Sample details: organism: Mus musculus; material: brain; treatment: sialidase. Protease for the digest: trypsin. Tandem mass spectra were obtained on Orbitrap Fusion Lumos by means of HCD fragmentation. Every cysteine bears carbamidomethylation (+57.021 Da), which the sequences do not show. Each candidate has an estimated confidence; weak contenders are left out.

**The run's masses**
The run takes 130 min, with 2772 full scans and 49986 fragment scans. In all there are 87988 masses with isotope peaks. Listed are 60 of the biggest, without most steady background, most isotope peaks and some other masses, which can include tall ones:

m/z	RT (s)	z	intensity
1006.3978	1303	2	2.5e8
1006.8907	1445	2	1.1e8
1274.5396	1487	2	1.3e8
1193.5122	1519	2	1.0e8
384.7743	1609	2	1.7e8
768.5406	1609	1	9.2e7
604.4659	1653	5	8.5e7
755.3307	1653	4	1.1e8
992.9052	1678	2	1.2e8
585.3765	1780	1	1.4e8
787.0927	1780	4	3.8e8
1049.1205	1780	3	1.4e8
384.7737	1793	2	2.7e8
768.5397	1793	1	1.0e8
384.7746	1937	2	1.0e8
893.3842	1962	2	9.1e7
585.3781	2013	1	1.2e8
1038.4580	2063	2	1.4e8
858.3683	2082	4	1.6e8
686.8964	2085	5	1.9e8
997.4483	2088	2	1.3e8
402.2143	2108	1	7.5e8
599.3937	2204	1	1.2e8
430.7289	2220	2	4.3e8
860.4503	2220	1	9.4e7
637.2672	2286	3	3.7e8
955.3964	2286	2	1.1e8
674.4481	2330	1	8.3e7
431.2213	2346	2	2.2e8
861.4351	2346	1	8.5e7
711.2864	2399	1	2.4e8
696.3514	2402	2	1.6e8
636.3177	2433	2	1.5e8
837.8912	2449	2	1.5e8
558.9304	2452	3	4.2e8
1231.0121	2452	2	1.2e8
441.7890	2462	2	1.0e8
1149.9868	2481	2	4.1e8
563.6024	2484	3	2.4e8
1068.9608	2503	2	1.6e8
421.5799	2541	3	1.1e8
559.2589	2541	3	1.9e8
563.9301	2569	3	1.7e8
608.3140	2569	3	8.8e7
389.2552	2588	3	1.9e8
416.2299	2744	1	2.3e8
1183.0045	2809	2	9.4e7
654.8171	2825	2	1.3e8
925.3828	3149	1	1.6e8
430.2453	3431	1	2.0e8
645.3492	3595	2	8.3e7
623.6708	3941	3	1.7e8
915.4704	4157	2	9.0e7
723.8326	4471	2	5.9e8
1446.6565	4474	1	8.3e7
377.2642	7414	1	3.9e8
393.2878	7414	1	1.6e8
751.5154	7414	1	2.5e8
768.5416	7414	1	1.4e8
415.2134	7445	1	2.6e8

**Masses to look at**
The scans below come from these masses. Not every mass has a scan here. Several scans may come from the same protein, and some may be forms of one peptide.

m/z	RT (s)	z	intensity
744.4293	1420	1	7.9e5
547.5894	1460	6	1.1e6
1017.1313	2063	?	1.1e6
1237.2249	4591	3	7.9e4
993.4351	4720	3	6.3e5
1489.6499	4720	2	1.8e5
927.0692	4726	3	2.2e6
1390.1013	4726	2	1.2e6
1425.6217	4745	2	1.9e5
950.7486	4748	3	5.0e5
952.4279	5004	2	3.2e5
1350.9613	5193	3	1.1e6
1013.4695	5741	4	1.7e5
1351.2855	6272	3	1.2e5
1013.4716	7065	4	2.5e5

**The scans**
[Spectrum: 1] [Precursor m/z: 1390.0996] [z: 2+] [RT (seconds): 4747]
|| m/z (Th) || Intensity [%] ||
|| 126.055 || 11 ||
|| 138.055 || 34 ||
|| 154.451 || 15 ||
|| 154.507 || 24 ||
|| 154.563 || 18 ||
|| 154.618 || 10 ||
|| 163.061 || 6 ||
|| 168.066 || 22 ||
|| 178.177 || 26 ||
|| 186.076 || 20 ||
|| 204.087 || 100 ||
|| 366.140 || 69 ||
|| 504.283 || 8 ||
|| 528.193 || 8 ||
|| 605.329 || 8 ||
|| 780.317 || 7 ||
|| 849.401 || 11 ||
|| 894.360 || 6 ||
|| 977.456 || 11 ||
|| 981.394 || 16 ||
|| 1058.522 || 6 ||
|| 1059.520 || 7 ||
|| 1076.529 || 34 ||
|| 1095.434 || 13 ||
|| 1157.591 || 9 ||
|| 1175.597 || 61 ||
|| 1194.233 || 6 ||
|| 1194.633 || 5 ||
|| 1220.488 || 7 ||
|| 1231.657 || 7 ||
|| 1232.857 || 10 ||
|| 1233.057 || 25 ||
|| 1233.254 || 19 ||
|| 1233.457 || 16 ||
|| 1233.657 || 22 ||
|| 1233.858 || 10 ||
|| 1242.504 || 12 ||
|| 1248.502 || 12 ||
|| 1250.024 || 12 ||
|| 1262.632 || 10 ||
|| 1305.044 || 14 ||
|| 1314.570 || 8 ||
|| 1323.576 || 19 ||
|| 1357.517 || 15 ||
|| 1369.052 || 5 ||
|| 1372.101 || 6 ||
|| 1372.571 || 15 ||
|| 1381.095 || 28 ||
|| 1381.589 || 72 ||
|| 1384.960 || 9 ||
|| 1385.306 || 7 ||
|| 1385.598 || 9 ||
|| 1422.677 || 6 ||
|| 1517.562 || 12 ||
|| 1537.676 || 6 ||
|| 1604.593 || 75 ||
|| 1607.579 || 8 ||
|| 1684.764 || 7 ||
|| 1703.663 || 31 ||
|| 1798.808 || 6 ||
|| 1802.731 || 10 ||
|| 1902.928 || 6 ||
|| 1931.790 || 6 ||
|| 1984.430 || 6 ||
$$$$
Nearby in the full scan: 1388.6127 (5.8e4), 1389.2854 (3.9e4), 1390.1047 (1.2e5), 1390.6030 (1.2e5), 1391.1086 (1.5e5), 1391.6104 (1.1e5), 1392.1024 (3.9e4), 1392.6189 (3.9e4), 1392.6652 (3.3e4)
Fragment matches: y7 780.317, y8 894.360, y9 981.394, y10 1095.434, y11 1242.504, y13 1517.562, y14 1604.593, y15 1703.663, y16 1802.731, y22²⁺ 1248.502, y23²⁺ 1305.044, b5 504.283, b6 605.329, b8 849.401, b9 977.456, b10 1076.529, b11 1175.597, b12 1262.632, b14 1537.676, b15 1684.764, b16 1798.808, b24²⁺ 1323.576, b10-H2O 1058.522, b11-H2O 1157.591, b24-H2O²⁺ 1314.570, precursor-H2O²⁺ 1381.095, precursor-NH3²⁺ 1381.589, b10-H2O+i 1059.520
Possible identities:
- GILGYTEDQVVSCDFNSNSHSSTFD (confidence 99%)
Source protein: Glyceraldehyde-3-phosphate dehydrogenase (Gapdh, P16858)

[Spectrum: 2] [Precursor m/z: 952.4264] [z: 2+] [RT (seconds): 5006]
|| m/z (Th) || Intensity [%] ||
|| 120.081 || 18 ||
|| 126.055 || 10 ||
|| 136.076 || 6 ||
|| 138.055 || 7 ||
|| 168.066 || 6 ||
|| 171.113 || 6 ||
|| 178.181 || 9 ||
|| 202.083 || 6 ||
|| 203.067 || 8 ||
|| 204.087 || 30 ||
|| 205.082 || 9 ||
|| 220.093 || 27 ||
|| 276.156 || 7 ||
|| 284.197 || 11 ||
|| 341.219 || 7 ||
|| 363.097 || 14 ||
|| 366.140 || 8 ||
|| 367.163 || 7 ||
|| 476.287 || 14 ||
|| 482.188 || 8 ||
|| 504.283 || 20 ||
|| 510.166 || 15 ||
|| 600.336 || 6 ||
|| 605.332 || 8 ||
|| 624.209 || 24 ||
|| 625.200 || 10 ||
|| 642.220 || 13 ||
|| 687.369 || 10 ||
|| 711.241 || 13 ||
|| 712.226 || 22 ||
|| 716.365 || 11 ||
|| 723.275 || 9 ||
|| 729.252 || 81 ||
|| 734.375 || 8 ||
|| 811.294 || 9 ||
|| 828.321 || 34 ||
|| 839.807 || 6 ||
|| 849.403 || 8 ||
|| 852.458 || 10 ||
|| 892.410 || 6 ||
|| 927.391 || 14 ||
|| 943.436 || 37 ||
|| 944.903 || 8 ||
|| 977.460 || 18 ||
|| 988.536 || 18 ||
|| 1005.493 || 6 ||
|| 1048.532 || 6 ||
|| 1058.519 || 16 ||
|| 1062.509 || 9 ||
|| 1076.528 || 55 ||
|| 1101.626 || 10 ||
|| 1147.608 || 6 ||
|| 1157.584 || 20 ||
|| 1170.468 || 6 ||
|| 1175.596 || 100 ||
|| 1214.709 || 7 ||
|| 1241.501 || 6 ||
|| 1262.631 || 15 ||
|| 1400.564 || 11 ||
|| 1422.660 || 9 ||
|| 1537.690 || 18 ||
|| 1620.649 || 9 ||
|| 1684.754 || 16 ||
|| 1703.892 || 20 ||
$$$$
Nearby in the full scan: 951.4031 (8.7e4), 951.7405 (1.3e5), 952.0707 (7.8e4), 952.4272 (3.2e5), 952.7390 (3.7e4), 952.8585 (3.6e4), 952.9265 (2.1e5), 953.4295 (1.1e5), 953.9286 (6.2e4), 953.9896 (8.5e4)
Against scan 1, this peptide measures about 875.35 Da lighter. The peaks in common include scan 1's b6, b8, b9, b10, b11, b12, b14 and b15. Moved by the same mass: scan 1's y10 to 220.093 (y2 here), y11 to 367.163 (y3 here), y13 to 642.220 (y5 here), y14 to 729.252 (y6 here), y15 to 828.321 (y7 here).
Fragment matches: y2 220.093, y3 367.163, y4 482.188, y5 642.220, y6 729.252, y7 828.321, y8 927.391, y10 1170.468, y12 1400.564, y14 1620.649, b2 171.113, b3 284.197, b4 341.219, b5 504.283, b6 605.332, b7 734.375, b8 849.403, b9 977.460, b10 1076.528, b11 1175.596, b12 1262.631, b13 1422.660, b14 1537.690, b15 1684.754, y2-H2O 202.083, y2-NH3 203.067, y5-H2O 624.209, y6-H2O 711.241, y6-NH3 712.226, y7-NH3 811.294, b7-H2O 716.365, b10-H2O 1058.519, b11-H2O 1157.584, a5 476.287, a10 1048.532, a11 1147.608, int SCD 363.097, int SCDF 510.166, imm F 120.081, imm Y 136.076
Possible identities:
- GILGYTEDQVVSCDFNS (confidence 99%)
Source protein: Glyceraldehyde-3-phosphate dehydrogenase (Gapdh, P16858)

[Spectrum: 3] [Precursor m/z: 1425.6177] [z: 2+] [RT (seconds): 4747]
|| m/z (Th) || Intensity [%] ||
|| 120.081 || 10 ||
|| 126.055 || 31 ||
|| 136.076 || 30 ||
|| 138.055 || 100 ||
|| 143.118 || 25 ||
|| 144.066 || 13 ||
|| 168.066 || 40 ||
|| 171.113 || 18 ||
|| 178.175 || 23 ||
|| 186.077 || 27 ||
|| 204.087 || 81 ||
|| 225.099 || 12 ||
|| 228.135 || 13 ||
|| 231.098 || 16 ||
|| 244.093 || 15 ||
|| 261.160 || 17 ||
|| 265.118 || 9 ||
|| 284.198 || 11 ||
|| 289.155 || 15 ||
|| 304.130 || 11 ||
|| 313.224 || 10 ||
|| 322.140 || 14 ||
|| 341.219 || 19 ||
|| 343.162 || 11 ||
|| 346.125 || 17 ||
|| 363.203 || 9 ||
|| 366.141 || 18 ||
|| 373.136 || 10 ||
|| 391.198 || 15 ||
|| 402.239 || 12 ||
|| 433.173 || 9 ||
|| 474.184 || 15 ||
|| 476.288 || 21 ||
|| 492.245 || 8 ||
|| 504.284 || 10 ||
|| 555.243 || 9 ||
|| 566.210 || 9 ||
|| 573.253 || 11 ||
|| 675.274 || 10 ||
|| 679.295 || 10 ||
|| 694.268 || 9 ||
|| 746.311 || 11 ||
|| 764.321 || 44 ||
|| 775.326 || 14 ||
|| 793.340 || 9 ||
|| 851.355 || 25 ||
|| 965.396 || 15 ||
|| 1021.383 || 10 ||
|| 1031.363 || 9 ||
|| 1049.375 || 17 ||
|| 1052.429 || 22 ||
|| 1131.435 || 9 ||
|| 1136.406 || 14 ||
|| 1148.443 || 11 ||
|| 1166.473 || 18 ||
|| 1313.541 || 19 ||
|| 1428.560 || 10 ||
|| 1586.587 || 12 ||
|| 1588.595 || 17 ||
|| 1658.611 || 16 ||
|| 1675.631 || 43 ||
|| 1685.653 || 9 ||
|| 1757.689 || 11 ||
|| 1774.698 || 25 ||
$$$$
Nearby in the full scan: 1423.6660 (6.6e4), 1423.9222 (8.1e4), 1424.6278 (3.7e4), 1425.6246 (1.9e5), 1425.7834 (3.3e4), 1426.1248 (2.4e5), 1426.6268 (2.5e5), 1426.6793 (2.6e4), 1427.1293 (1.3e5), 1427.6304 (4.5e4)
Against scan 1, this peptide measures about 71.04 Da heavier. Shared peaks include that scan's b5. Moved by the same mass: that scan's y7 to 851.355 (y8 here), y8 to 965.396 (y9 here), y9 to 1052.429 (y10 here), y10 to 1166.473 (y11 here), y11 to 1313.541 (y12 here).
Fragment matches: y7 764.321, y8 851.355, y9 965.396, y10 1052.429, y11 1166.473, y12 1313.541, y13 1428.560, y14 1588.595, y15 1675.631, y16 1774.698, b2 171.113, b3 284.198, b4 341.219, b5 504.284, y7-H2O 746.311, y15-NH3 1658.611, a2 143.118, a4 313.224, a5 476.288, int GYT-H2O 304.130, int GYT 322.140, int DQV 343.162, int TED 346.125, int EDQ 373.136, int TEDQ 474.184, imm F 120.081, imm Y 136.076
Possible identities:
- GILGYTEDQVVSCDFNSNSHSSTFDA (confidence 99%)
Source protein: Glyceraldehyde-3-phosphate dehydrogenase (Gapdh, P16858)

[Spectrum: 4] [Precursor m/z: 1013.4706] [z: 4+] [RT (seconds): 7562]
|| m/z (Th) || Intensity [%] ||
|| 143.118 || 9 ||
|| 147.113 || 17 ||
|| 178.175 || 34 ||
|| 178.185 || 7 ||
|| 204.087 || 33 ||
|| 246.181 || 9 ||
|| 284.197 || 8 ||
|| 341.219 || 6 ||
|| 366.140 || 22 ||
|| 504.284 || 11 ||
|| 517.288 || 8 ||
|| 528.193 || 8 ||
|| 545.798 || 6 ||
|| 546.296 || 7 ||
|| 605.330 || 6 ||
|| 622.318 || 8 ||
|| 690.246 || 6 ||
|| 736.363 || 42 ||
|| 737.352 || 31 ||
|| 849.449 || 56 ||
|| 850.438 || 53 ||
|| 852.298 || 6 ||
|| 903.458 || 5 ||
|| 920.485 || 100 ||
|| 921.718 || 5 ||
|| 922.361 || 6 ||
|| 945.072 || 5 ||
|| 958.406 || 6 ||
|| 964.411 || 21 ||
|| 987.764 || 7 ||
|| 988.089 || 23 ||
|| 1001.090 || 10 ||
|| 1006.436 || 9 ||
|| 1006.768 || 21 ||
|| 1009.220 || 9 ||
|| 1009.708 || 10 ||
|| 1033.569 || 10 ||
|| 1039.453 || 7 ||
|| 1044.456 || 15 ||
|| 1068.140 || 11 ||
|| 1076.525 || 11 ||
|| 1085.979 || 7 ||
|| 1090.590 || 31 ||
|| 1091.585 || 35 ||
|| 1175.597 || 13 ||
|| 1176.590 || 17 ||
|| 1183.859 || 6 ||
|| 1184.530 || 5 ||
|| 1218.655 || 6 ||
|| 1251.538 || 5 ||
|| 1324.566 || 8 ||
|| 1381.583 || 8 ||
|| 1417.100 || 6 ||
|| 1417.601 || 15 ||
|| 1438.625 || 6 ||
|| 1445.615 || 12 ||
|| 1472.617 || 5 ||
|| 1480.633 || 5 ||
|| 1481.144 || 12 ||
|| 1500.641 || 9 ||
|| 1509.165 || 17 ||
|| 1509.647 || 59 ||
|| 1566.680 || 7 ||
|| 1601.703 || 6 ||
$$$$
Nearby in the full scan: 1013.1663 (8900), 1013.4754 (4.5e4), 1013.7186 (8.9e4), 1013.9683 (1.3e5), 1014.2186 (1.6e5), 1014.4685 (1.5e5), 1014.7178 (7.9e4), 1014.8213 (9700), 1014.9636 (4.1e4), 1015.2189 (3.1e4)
Fragment matches: y1 147.113, y2 246.181, y5 622.318, y6 736.363, y7 849.449, y8 920.485, y9 1033.569, y9²⁺ 517.288, y10 1090.590, y10²⁺ 545.798, y12 1218.655, y27²⁺ 1438.625, b3 284.197, b4 341.219, b5 504.284, b6 605.330, b10 1076.525, b11 1175.597, b25²⁺ 1381.583, b26²⁺ 1417.100, b27²⁺ 1445.615, b29²⁺ 1509.647, b31²⁺ 1601.703, y8-NH3 903.458, b28-NH3²⁺ 1472.617, b29-H2O²⁺ 1500.641, a2 143.118, y10²⁺+i 546.296, y10+i 1091.585, b11+i 1176.590, b26²⁺+i 1417.601
Possible identities:
- GILGYTEDQVVSCDFN(+0.98)SNSHSSTFDAGAGIALNDNFVK (confidence 40%)
- GILGYTEDQVVSCDFNSN(+0.98)SHSSTFDAGAGIALNDNFVK (confidence 40%)
These differ only in where the modification sits.
Source protein: Glyceraldehyde-3-phosphate dehydrogenase (Gapdh, P16858), if the peptide is right

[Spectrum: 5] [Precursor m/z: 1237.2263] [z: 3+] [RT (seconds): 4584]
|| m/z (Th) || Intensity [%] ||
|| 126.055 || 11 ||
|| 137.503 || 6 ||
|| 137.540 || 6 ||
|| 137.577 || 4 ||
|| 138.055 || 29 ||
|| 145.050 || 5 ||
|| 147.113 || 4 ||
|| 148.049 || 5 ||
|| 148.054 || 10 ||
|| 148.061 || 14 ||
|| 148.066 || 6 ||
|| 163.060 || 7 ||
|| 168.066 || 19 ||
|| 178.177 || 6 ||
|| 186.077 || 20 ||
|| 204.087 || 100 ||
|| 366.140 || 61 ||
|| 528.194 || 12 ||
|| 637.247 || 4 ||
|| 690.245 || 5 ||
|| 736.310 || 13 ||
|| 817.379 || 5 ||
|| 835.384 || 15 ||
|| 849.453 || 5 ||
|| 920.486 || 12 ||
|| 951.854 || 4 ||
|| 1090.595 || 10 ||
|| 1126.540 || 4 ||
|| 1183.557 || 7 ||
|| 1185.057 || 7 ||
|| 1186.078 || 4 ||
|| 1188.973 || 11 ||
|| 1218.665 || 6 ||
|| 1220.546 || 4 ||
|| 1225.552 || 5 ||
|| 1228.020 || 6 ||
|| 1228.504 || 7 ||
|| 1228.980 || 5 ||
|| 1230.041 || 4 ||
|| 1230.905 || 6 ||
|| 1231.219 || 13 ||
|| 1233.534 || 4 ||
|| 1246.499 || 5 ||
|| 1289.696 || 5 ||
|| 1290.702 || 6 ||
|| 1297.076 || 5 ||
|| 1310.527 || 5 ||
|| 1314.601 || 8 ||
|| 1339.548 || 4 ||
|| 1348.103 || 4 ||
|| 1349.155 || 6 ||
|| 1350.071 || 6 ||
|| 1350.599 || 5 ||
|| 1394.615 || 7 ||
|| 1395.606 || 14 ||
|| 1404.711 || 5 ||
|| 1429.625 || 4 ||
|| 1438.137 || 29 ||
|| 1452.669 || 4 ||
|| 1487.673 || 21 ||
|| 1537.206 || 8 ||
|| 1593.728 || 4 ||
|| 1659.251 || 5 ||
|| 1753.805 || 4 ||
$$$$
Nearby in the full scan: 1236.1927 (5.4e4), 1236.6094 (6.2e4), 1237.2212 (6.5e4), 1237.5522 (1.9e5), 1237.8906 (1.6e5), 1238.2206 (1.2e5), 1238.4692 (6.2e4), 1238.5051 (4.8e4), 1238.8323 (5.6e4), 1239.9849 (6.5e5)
Fragment matches: y1 147.113, y7 849.453, y8 920.486, y10 1090.595, y12 1218.665, y13 1289.696, y14 1404.711, y22²⁺ 1126.540, y23²⁺ 1183.557, y25²⁺ 1314.601, y26²⁺ 1394.615, y27²⁺ 1438.137, y29²⁺ 1537.206, b5 637.247, b6 736.310, b7 835.384, b22²⁺ 1246.499, b24²⁺ 1310.527, b26²⁺ 1395.606, b28²⁺ 1487.673, y27-NH3²⁺ 1429.625, b7-H2O 817.379, precursor-H2O³⁺ 1231.219, y13+i 1290.702
Possible identities:
- YTEDQVVSCDFNSNSHSSTFDAGAGIALNDNFVK (confidence 90%)
Source protein: Glyceraldehyde-3-phosphate dehydrogenase (Gapdh, P16858)

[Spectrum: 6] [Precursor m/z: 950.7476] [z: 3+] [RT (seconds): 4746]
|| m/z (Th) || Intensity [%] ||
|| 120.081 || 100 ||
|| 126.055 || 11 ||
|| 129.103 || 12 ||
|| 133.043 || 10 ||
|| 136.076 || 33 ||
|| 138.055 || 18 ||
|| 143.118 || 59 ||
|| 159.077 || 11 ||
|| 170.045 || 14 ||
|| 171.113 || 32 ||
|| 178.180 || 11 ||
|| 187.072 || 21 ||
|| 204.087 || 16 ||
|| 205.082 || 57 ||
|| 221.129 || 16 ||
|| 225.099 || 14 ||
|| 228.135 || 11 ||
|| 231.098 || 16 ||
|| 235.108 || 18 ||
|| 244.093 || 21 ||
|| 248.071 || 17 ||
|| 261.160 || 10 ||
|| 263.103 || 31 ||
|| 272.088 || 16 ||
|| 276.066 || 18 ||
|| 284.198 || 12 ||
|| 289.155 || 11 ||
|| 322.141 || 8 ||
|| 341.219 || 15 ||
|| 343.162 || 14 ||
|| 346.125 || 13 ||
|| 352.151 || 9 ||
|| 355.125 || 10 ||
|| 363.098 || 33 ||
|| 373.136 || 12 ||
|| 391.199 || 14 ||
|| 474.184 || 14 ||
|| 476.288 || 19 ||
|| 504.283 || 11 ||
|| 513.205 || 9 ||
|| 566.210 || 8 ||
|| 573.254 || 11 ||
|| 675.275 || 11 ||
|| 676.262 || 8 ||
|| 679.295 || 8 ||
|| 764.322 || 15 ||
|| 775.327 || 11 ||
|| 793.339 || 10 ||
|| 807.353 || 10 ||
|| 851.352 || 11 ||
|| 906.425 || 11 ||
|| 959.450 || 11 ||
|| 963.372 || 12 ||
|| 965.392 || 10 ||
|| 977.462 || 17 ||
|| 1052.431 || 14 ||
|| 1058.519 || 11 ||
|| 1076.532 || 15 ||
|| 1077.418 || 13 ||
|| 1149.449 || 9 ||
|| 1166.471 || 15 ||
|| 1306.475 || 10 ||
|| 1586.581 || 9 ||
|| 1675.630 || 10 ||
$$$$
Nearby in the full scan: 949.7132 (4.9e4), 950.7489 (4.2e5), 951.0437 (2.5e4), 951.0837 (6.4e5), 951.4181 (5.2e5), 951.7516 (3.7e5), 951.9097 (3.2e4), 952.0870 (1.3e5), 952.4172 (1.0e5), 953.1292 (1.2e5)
Same neutral mass as scan 3, in a different charge state and at about the same time. Recurring here: scan 3's b4, b5, y7, y8, y9, y10, y11 and y15.
Fragment matches: y2 205.082, y3 352.151, y7 764.322, y8 851.352, y9 965.392, y10 1052.431, y11 1166.471, y15 1675.630, b2 171.113, b3 284.198, b4 341.219, b5 504.283, b9 977.462, b10 1076.532, y2-H2O 187.072, y11-NH3 1149.449, b9-H2O 959.450, b10-H2O 1058.519, a2 143.118, a5 476.288, int SH 225.099, int QV 228.135, int TE 231.098, int DF-CO 235.108, int DQ 244.093, int SC 248.071, int DF 263.103, int CD 276.066, int GYT 322.141, int DQV 343.162, int TED 346.125, int EDQ-H2O 355.125, int SCD 363.098, int EDQ 373.136, int TEDQ 474.184, imm F 120.081, imm C(cam) 133.043, imm Y 136.076
Possible identities:
- GILGYTEDQVVSCDFNSNSHSSTFDA (confidence 99%)
Source protein: Glyceraldehyde-3-phosphate dehydrogenase (Gapdh, P16858)

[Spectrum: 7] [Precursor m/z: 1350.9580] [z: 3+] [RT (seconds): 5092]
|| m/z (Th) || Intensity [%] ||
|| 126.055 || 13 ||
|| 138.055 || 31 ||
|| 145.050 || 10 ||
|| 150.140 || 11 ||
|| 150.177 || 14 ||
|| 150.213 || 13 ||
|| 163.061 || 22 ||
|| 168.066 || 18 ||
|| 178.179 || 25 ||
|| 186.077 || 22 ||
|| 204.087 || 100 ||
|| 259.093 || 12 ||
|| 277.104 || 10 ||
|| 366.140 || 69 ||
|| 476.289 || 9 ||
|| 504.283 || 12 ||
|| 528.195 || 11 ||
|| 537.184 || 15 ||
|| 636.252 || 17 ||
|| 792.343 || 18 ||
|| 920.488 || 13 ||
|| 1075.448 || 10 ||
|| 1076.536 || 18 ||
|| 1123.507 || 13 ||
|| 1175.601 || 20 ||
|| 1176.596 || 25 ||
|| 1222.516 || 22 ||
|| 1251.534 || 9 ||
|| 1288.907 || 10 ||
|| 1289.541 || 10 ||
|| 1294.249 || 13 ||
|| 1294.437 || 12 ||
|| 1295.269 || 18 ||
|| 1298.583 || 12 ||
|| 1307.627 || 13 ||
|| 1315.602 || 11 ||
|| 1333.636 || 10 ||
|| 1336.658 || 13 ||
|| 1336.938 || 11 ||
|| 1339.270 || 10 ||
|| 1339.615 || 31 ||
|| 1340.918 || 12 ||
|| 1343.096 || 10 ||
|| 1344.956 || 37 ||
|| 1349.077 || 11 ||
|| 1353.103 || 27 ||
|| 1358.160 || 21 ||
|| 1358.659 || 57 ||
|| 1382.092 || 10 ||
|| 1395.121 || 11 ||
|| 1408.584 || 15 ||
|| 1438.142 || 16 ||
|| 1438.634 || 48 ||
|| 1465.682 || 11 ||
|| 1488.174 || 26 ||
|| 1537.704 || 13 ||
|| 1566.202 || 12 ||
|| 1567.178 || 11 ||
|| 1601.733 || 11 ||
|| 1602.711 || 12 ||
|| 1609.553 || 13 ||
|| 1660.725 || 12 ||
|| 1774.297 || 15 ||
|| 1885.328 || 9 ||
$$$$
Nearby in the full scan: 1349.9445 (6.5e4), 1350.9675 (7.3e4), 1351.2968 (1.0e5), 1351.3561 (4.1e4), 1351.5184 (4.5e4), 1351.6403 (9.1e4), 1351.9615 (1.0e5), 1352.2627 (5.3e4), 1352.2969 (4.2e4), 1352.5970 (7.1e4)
Fragment matches: y8 920.488, y26²⁺ 1395.121, y27²⁺ 1438.634, y28²⁺ 1488.174, y30²⁺ 1601.733, y33²⁺ 1774.297, y36³⁺ 1294.249, b5 504.283, b10 1076.536, b11 1175.601, b14 1537.704, b30²⁺ 1566.202, b26-NH3²⁺ 1408.584, a5 476.289, precursor-H2O³⁺ 1344.956, int CDFN 537.184, b11+i 1176.596
Possible identities:
- GILGYTEDQVVSCDFNSN(+0.98)SHSSTFDAGAGIALNDNFVK (confidence 20%)
- GILGYTEDQVVSCDFN(+0.98)SNSHSSTFDAGAGIALNDNFVK (confidence 20%)
These differ only in where the modification sits.
Source protein: Glyceraldehyde-3-phosphate dehydrogenase (Gapdh, P16858), if the peptide is right

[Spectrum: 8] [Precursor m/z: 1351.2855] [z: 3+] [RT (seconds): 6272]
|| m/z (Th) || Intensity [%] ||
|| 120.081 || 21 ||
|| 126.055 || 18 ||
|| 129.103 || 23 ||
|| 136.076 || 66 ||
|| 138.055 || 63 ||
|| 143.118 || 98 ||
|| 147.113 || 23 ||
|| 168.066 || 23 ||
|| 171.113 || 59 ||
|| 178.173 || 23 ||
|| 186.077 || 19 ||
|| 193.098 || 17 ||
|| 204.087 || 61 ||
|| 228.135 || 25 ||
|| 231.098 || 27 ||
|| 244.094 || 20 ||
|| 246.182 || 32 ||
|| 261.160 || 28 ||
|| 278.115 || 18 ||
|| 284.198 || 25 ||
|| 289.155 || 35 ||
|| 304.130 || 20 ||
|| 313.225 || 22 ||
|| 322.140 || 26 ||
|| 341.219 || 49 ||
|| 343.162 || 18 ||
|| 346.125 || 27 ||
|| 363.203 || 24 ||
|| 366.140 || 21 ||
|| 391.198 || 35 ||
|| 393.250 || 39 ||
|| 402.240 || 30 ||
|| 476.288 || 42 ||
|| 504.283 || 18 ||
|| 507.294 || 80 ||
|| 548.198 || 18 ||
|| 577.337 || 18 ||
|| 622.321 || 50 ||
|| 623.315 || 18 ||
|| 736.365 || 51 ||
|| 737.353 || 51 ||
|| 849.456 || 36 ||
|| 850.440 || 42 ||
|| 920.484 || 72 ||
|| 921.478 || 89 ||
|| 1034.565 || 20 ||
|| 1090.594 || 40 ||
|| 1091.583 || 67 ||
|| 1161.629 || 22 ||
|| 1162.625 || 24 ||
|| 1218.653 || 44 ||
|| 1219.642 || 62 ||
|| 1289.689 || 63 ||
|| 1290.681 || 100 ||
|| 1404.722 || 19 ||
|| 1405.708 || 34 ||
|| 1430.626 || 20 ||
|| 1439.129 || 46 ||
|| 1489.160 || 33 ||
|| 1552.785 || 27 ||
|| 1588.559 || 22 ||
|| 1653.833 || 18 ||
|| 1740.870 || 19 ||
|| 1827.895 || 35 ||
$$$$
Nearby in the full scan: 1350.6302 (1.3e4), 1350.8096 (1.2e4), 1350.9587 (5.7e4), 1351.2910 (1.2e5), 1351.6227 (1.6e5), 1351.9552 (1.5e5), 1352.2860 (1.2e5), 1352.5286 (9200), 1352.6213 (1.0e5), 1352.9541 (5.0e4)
Fragment matches: y1 147.113, y2 246.182, y3 393.250, y4 507.294, y5 622.321, y6 737.353, y7 850.440, y8 921.478, y9 1034.565, y10 1091.583, y11 1162.625, y12 1219.642, y13 1290.681, y14 1405.708, y15 1552.785, y16 1653.833, y17 1740.870, y18 1827.895, y27²⁺ 1439.129, b2 171.113, b3 284.198, b4 341.219, b5 504.283, y1-H2O 129.103, y27-NH3²⁺ 1430.626, a2 143.118, a4 313.225, a5 476.288, int QV 228.135, int TE 231.098, int DQ 244.094, int GYT-H2O 304.130, int GYT 322.140, int DQV 343.162, int TED 346.125, imm F 120.081, imm Y 136.076
Possible identities:
- GILGYTEDQVVSCDFNSN(+0.98)SHSSTFDAGAGIALN(+0.98)DNFVK (confidence 40%)
- GILGYTEDQVVSCDFN(+0.98)SNSHSSTFDAGAGIALN(+0.98)DNFVK (confidence 35%)
- GILGYTEDQVVSCDFNSNSHSSTFDAGAGIALN(+0.98)DNFVK picked at isotope +1 (confidence 10%)
Source protein: Glyceraldehyde-3-phosphate dehydrogenase (Gapdh, P16858), if the peptide is right

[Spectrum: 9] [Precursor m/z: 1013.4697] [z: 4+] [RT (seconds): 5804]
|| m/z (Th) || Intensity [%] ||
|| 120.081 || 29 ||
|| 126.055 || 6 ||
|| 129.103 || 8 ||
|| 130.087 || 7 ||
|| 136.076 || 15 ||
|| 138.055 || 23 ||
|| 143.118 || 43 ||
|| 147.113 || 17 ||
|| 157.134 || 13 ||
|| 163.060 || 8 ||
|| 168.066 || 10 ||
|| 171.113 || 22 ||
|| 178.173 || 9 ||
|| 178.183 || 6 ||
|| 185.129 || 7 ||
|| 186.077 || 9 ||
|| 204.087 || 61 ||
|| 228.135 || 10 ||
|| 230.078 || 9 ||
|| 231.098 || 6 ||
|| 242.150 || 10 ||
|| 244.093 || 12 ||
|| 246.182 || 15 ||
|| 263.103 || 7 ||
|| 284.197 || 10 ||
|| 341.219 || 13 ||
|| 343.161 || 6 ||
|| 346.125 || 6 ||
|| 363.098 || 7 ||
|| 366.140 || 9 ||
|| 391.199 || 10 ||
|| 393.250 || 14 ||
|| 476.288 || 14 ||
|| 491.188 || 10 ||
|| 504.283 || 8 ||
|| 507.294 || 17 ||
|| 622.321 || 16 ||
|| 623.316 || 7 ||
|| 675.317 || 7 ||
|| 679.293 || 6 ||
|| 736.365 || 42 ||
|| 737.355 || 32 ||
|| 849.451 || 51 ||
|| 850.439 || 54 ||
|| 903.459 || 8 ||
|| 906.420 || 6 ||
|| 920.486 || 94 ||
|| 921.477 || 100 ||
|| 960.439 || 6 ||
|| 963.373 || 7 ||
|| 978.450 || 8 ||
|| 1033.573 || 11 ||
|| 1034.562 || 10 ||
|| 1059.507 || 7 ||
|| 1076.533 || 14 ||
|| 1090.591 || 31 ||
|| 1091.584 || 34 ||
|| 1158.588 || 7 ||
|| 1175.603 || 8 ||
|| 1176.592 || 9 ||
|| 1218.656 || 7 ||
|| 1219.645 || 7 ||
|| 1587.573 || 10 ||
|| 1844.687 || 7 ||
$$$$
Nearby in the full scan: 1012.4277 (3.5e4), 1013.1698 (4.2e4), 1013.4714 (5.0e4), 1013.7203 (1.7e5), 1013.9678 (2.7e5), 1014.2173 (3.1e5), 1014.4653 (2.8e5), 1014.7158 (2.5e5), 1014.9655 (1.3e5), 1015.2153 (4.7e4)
Fragment matches: y1 147.113, y2 246.182, y3 393.250, y4 507.294, y5 622.321, y6 736.365, y7 849.451, y8 920.486, y9 1033.573, y10 1090.591, y12 1218.656, b2 171.113, b3 284.197, b4 341.219, b5 504.283, b10 1076.533, b11 1175.603, y1-H2O 129.103, y1-NH3 130.087, y8-NH3 903.459, b9-NH3 960.439, b10-NH3 1059.507, a2 143.118, a5 476.288, int IA-CO 157.134, int IA 185.129, int QV 228.135, int ND 230.078, int TE 231.098, int AGI 242.150, int DQ 244.093, int DF 263.103, int DQV 343.161, int TED 346.125, int SCD 363.098, int NDNF 491.188, imm F 120.081, imm Y 136.076
Possible identities:
- GILGYTEDQVVSCDFNSN(+0.98)SHSSTFDAGAGIALNDNFVK (confidence 25%)
- GILGYTEDQVVSCDFN(+0.98)SNSHSSTFDAGAGIALNDNFVK (confidence 20%)
- GILGYTEDQVVSCDFNSNSHSSTFDAGAGIALNDNFVK picked at isotope +1 (confidence 20%)
- GILGYTEDQ(+0.98)VVSCDFNSNSHSSTFDAGAGIALNDNFVK (confidence 15%)
Source protein: Glyceraldehyde-3-phosphate dehydrogenase (Gapdh, P16858), if the peptide is right

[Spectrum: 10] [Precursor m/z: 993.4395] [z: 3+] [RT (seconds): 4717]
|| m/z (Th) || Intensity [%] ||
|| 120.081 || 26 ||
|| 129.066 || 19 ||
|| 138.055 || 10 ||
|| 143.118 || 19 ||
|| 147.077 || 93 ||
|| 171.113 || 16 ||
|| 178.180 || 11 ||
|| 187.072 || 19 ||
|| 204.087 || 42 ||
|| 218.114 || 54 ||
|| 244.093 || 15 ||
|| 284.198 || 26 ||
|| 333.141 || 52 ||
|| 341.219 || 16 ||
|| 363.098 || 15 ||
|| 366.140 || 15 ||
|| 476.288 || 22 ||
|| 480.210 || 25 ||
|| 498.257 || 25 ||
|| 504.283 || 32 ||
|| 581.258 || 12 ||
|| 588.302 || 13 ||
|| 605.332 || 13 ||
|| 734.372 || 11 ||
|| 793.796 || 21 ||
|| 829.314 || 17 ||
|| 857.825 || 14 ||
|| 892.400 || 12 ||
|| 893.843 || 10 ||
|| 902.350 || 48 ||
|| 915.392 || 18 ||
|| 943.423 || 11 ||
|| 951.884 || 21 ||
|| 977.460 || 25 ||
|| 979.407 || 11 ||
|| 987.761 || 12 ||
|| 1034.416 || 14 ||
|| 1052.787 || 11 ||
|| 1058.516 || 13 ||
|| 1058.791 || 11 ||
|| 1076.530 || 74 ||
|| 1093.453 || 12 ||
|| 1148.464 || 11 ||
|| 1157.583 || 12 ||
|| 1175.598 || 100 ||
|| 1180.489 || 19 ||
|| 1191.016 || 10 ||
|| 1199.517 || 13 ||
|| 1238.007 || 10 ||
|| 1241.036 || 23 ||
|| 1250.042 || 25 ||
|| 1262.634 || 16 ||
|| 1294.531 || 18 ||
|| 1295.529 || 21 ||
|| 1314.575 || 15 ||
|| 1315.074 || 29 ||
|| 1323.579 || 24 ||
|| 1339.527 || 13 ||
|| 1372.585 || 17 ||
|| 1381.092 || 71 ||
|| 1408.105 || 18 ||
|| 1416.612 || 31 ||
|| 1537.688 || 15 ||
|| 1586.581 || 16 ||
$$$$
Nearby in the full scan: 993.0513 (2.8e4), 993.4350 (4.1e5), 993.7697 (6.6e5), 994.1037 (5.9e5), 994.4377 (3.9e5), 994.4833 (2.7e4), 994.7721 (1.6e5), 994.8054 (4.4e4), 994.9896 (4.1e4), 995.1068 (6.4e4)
Compared with scan 6, this peptide measures about 128.08 Da heavier. Recurring here: scan 6's b2, b3, b4, b5, b9 and b10. Shifted by that mass: that scan's y8 to 979.407 (y10 here), y9 to 1093.453 (y11 here), y10 to 1180.489 (y12 here), y11 to 1294.531 (y13 here).
Fragment matches: y2 147.077, y3 218.114, y4 333.141, y5 480.210, y6 581.258, y10 979.407, y11 1093.453, y12 1180.489, y13 1294.531, y17²⁺ 902.350, y18²⁺ 951.884, y23²⁺ 1238.007, b2 171.113, b3 284.198, b4 341.219, b5 504.283, b6 605.332, b7 734.372, b9 977.460, b10 1076.530, b11 1175.598, b12 1262.634, b14 1537.688, b22²⁺ 1199.517, b23²⁺ 1250.042, b24²⁺ 1323.579, b25²⁺ 1381.092, b26²⁺ 1416.612, y2-H2O 129.066, y17-NH3²⁺ 893.843, y25-NH3²⁺ 1339.527, b10-H2O 1058.516, b11-H2O 1157.583, b22-NH3²⁺ 1191.016, b23-H2O²⁺ 1241.036, b24-H2O²⁺ 1314.575, b24-NH3²⁺ 1315.074, b25-NH3²⁺ 1372.585, b26-NH3²⁺ 1408.105, a2 143.118, a5 476.288, precursor-NH3³⁺ 987.761, int DA 187.072, int DQ 244.093, int SCD 363.098, imm F 120.081, y13+i 1295.529
Possible identities:
- GILGYTEDQVVSCDFNSNSHSSTFDAGA (confidence 99%)
Source protein: Glyceraldehyde-3-phosphate dehydrogenase (Gapdh, P16858)

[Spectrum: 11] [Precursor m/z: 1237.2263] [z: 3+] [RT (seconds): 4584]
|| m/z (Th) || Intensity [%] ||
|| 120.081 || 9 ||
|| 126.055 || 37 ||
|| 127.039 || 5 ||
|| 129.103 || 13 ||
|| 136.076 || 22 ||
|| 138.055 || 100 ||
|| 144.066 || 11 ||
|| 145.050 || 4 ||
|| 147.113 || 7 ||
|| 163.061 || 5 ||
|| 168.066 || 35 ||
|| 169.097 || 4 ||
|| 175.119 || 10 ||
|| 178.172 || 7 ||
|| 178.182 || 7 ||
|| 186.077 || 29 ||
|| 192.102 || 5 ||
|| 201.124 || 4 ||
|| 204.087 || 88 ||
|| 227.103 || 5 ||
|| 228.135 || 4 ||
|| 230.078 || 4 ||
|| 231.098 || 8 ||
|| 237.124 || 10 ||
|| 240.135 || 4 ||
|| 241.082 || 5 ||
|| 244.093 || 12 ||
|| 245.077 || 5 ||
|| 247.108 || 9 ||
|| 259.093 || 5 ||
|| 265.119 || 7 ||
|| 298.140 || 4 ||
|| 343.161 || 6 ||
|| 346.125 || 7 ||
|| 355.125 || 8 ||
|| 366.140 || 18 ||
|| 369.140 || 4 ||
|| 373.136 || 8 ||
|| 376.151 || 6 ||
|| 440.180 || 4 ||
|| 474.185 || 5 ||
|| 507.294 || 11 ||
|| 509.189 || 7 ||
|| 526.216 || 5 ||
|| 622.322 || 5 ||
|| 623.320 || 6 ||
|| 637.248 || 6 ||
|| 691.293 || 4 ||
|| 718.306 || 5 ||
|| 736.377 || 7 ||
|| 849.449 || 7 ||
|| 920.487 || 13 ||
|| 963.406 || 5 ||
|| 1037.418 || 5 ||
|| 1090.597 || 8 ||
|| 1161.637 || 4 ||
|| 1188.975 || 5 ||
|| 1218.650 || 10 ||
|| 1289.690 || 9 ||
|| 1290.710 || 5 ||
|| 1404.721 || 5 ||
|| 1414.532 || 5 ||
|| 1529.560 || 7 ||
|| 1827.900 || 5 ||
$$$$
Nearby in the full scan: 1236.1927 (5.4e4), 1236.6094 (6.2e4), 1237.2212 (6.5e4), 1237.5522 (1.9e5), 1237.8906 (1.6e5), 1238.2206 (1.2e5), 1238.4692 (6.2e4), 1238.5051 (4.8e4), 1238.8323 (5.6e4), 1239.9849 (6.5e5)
The same precursor as scan 5 and at about the same time. Recurring here: scan 5's b5, y1, y7, y8, y10, y12, y13 and y14.
Fragment matches: y1 147.113, y4 507.294, y5 622.322, y7 849.449, y8 920.487, y10 1090.597, y11 1161.637, y12 1218.650, y13 1289.690, y14 1404.721, b2 265.119, b4 509.189, b5 637.248, y1-H2O 129.103, b2-H2O 247.108, b3-H2O 376.151, b6-H2O 718.306, a2 237.124, int DAG 244.093, int DQV 343.161, int TED 346.125, int EDQ-H2O 355.125, int EDQ 373.136, int TEDQ 474.185, imm F 120.081, imm Y 136.076
Possible identities:
- YTEDQVVSCDFNSNSHSSTFDAGAGIALNDNFVK (confidence 90%)
Source protein: Glyceraldehyde-3-phosphate dehydrogenase (Gapdh, P16858)

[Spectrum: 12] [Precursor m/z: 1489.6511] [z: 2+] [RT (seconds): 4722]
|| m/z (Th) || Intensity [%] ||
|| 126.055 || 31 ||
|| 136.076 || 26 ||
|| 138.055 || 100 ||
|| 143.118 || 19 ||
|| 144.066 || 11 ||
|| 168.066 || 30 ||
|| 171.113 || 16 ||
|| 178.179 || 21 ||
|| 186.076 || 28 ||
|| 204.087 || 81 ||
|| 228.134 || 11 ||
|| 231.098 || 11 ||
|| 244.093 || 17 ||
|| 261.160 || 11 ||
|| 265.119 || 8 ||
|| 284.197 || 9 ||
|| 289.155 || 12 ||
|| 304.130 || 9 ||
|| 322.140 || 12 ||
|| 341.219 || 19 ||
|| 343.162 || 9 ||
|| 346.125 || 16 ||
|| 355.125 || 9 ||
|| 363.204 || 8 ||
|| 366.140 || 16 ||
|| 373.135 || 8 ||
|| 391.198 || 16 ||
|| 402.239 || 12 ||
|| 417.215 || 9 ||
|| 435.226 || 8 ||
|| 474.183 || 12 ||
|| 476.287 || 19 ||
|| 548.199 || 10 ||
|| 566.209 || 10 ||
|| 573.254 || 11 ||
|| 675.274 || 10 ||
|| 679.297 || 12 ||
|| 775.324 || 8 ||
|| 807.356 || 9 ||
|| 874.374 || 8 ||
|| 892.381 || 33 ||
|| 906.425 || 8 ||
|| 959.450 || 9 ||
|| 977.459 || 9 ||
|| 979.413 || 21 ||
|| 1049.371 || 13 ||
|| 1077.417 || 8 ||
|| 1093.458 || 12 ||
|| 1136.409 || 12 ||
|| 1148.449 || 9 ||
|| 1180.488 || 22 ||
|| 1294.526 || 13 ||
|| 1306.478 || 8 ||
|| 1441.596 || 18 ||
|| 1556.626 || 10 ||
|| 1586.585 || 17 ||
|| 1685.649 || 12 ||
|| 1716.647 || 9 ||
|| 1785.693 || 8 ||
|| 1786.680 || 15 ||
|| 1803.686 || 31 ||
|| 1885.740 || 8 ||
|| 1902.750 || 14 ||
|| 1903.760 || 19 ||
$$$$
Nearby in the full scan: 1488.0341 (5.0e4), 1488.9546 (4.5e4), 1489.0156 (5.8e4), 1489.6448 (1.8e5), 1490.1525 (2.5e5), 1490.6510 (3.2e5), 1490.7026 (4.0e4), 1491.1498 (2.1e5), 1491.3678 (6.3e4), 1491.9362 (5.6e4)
The same neutral mass as scan 10, in a different charge state and at about the same time. The peaks in common include scan 10's b2, b3, b4, b9, y10, y11, y12 and y13.
Fragment matches: y9 892.381, y10 979.413, y11 1093.458, y12 1180.488, y13 1294.526, y14 1441.596, y15 1556.626, y16 1716.647, y17 1803.686, y18 1902.750, b2 171.113, b3 284.197, b4 341.219, b9 977.459, y9-H2O 874.374, y17-H2O 1785.693, y18-NH3 1885.740, b9-H2O 959.450, a2 143.118, int DAG 244.093, int GYT-H2O 304.130, int GYT 322.140, int DQV 343.162, int TED 346.125, int EDQ-H2O 355.125, int EDQ 373.135, int LGYT 435.226, int TEDQ 474.183, imm Y 136.076, y18+i 1903.760
Possible identities:
- GILGYTEDQVVSCDFNSNSHSSTFDAGA (confidence 99%)
Source protein: Glyceraldehyde-3-phosphate dehydrogenase (Gapdh, P16858)

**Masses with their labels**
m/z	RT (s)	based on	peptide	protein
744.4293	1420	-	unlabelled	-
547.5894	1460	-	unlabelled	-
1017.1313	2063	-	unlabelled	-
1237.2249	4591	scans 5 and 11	YTEDQVVSCDFNSNSHSSTFDAGAGIALNDNFVK	Gapdh
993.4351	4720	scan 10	GILGYTEDQVVSCDFNSNSHSSTFDAGA	Gapdh
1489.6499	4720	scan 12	GILGYTEDQVVSCDFNSNSHSSTFDAGA	Gapdh
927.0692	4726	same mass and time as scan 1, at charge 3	GILGYTEDQVVSCDFNSNSHSSTFD	Gapdh
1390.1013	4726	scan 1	GILGYTEDQVVSCDFNSNSHSSTFD	Gapdh
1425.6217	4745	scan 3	GILGYTEDQVVSCDFNSNSHSSTFDA	Gapdh
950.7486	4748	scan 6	GILGYTEDQVVSCDFNSNSHSSTFDA	Gapdh
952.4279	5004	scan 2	GILGYTEDQVVSCDFNS	Gapdh
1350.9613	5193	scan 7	GILGYTEDQVVSCDFNSN(+0.98)SHSSTFDAGAGIALNDNFVK (only a guess)	Gapdh, if the peptide is right
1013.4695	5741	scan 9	GILGYTEDQVVSCDFNSN(+0.98)SHSSTFDAGAGIALNDNFVK (only a guess)	Gapdh, if the peptide is right
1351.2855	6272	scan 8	GILGYTEDQVVSCDFNSN(+0.98)SHSSTFDAGAGIALN(+0.98)DNFVK (only a guess)	Gapdh, if the peptide is right
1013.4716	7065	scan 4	GILGYTEDQVVSCDFN(+0.98)SNSHSSTFDAGAGIALNDNFVK (only a guess)	Gapdh, if the peptide is right

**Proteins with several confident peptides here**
- Scans 1, 2, 3, 5, 6, 10, 11 and 12: 5 peptides of Glyceraldehyde-3-phosphate dehydrogenase (Gapdh, P16858). These scans cover residues 270-307 of its 333 residues. Scans 4, 7, 8 and 9 may belong here too.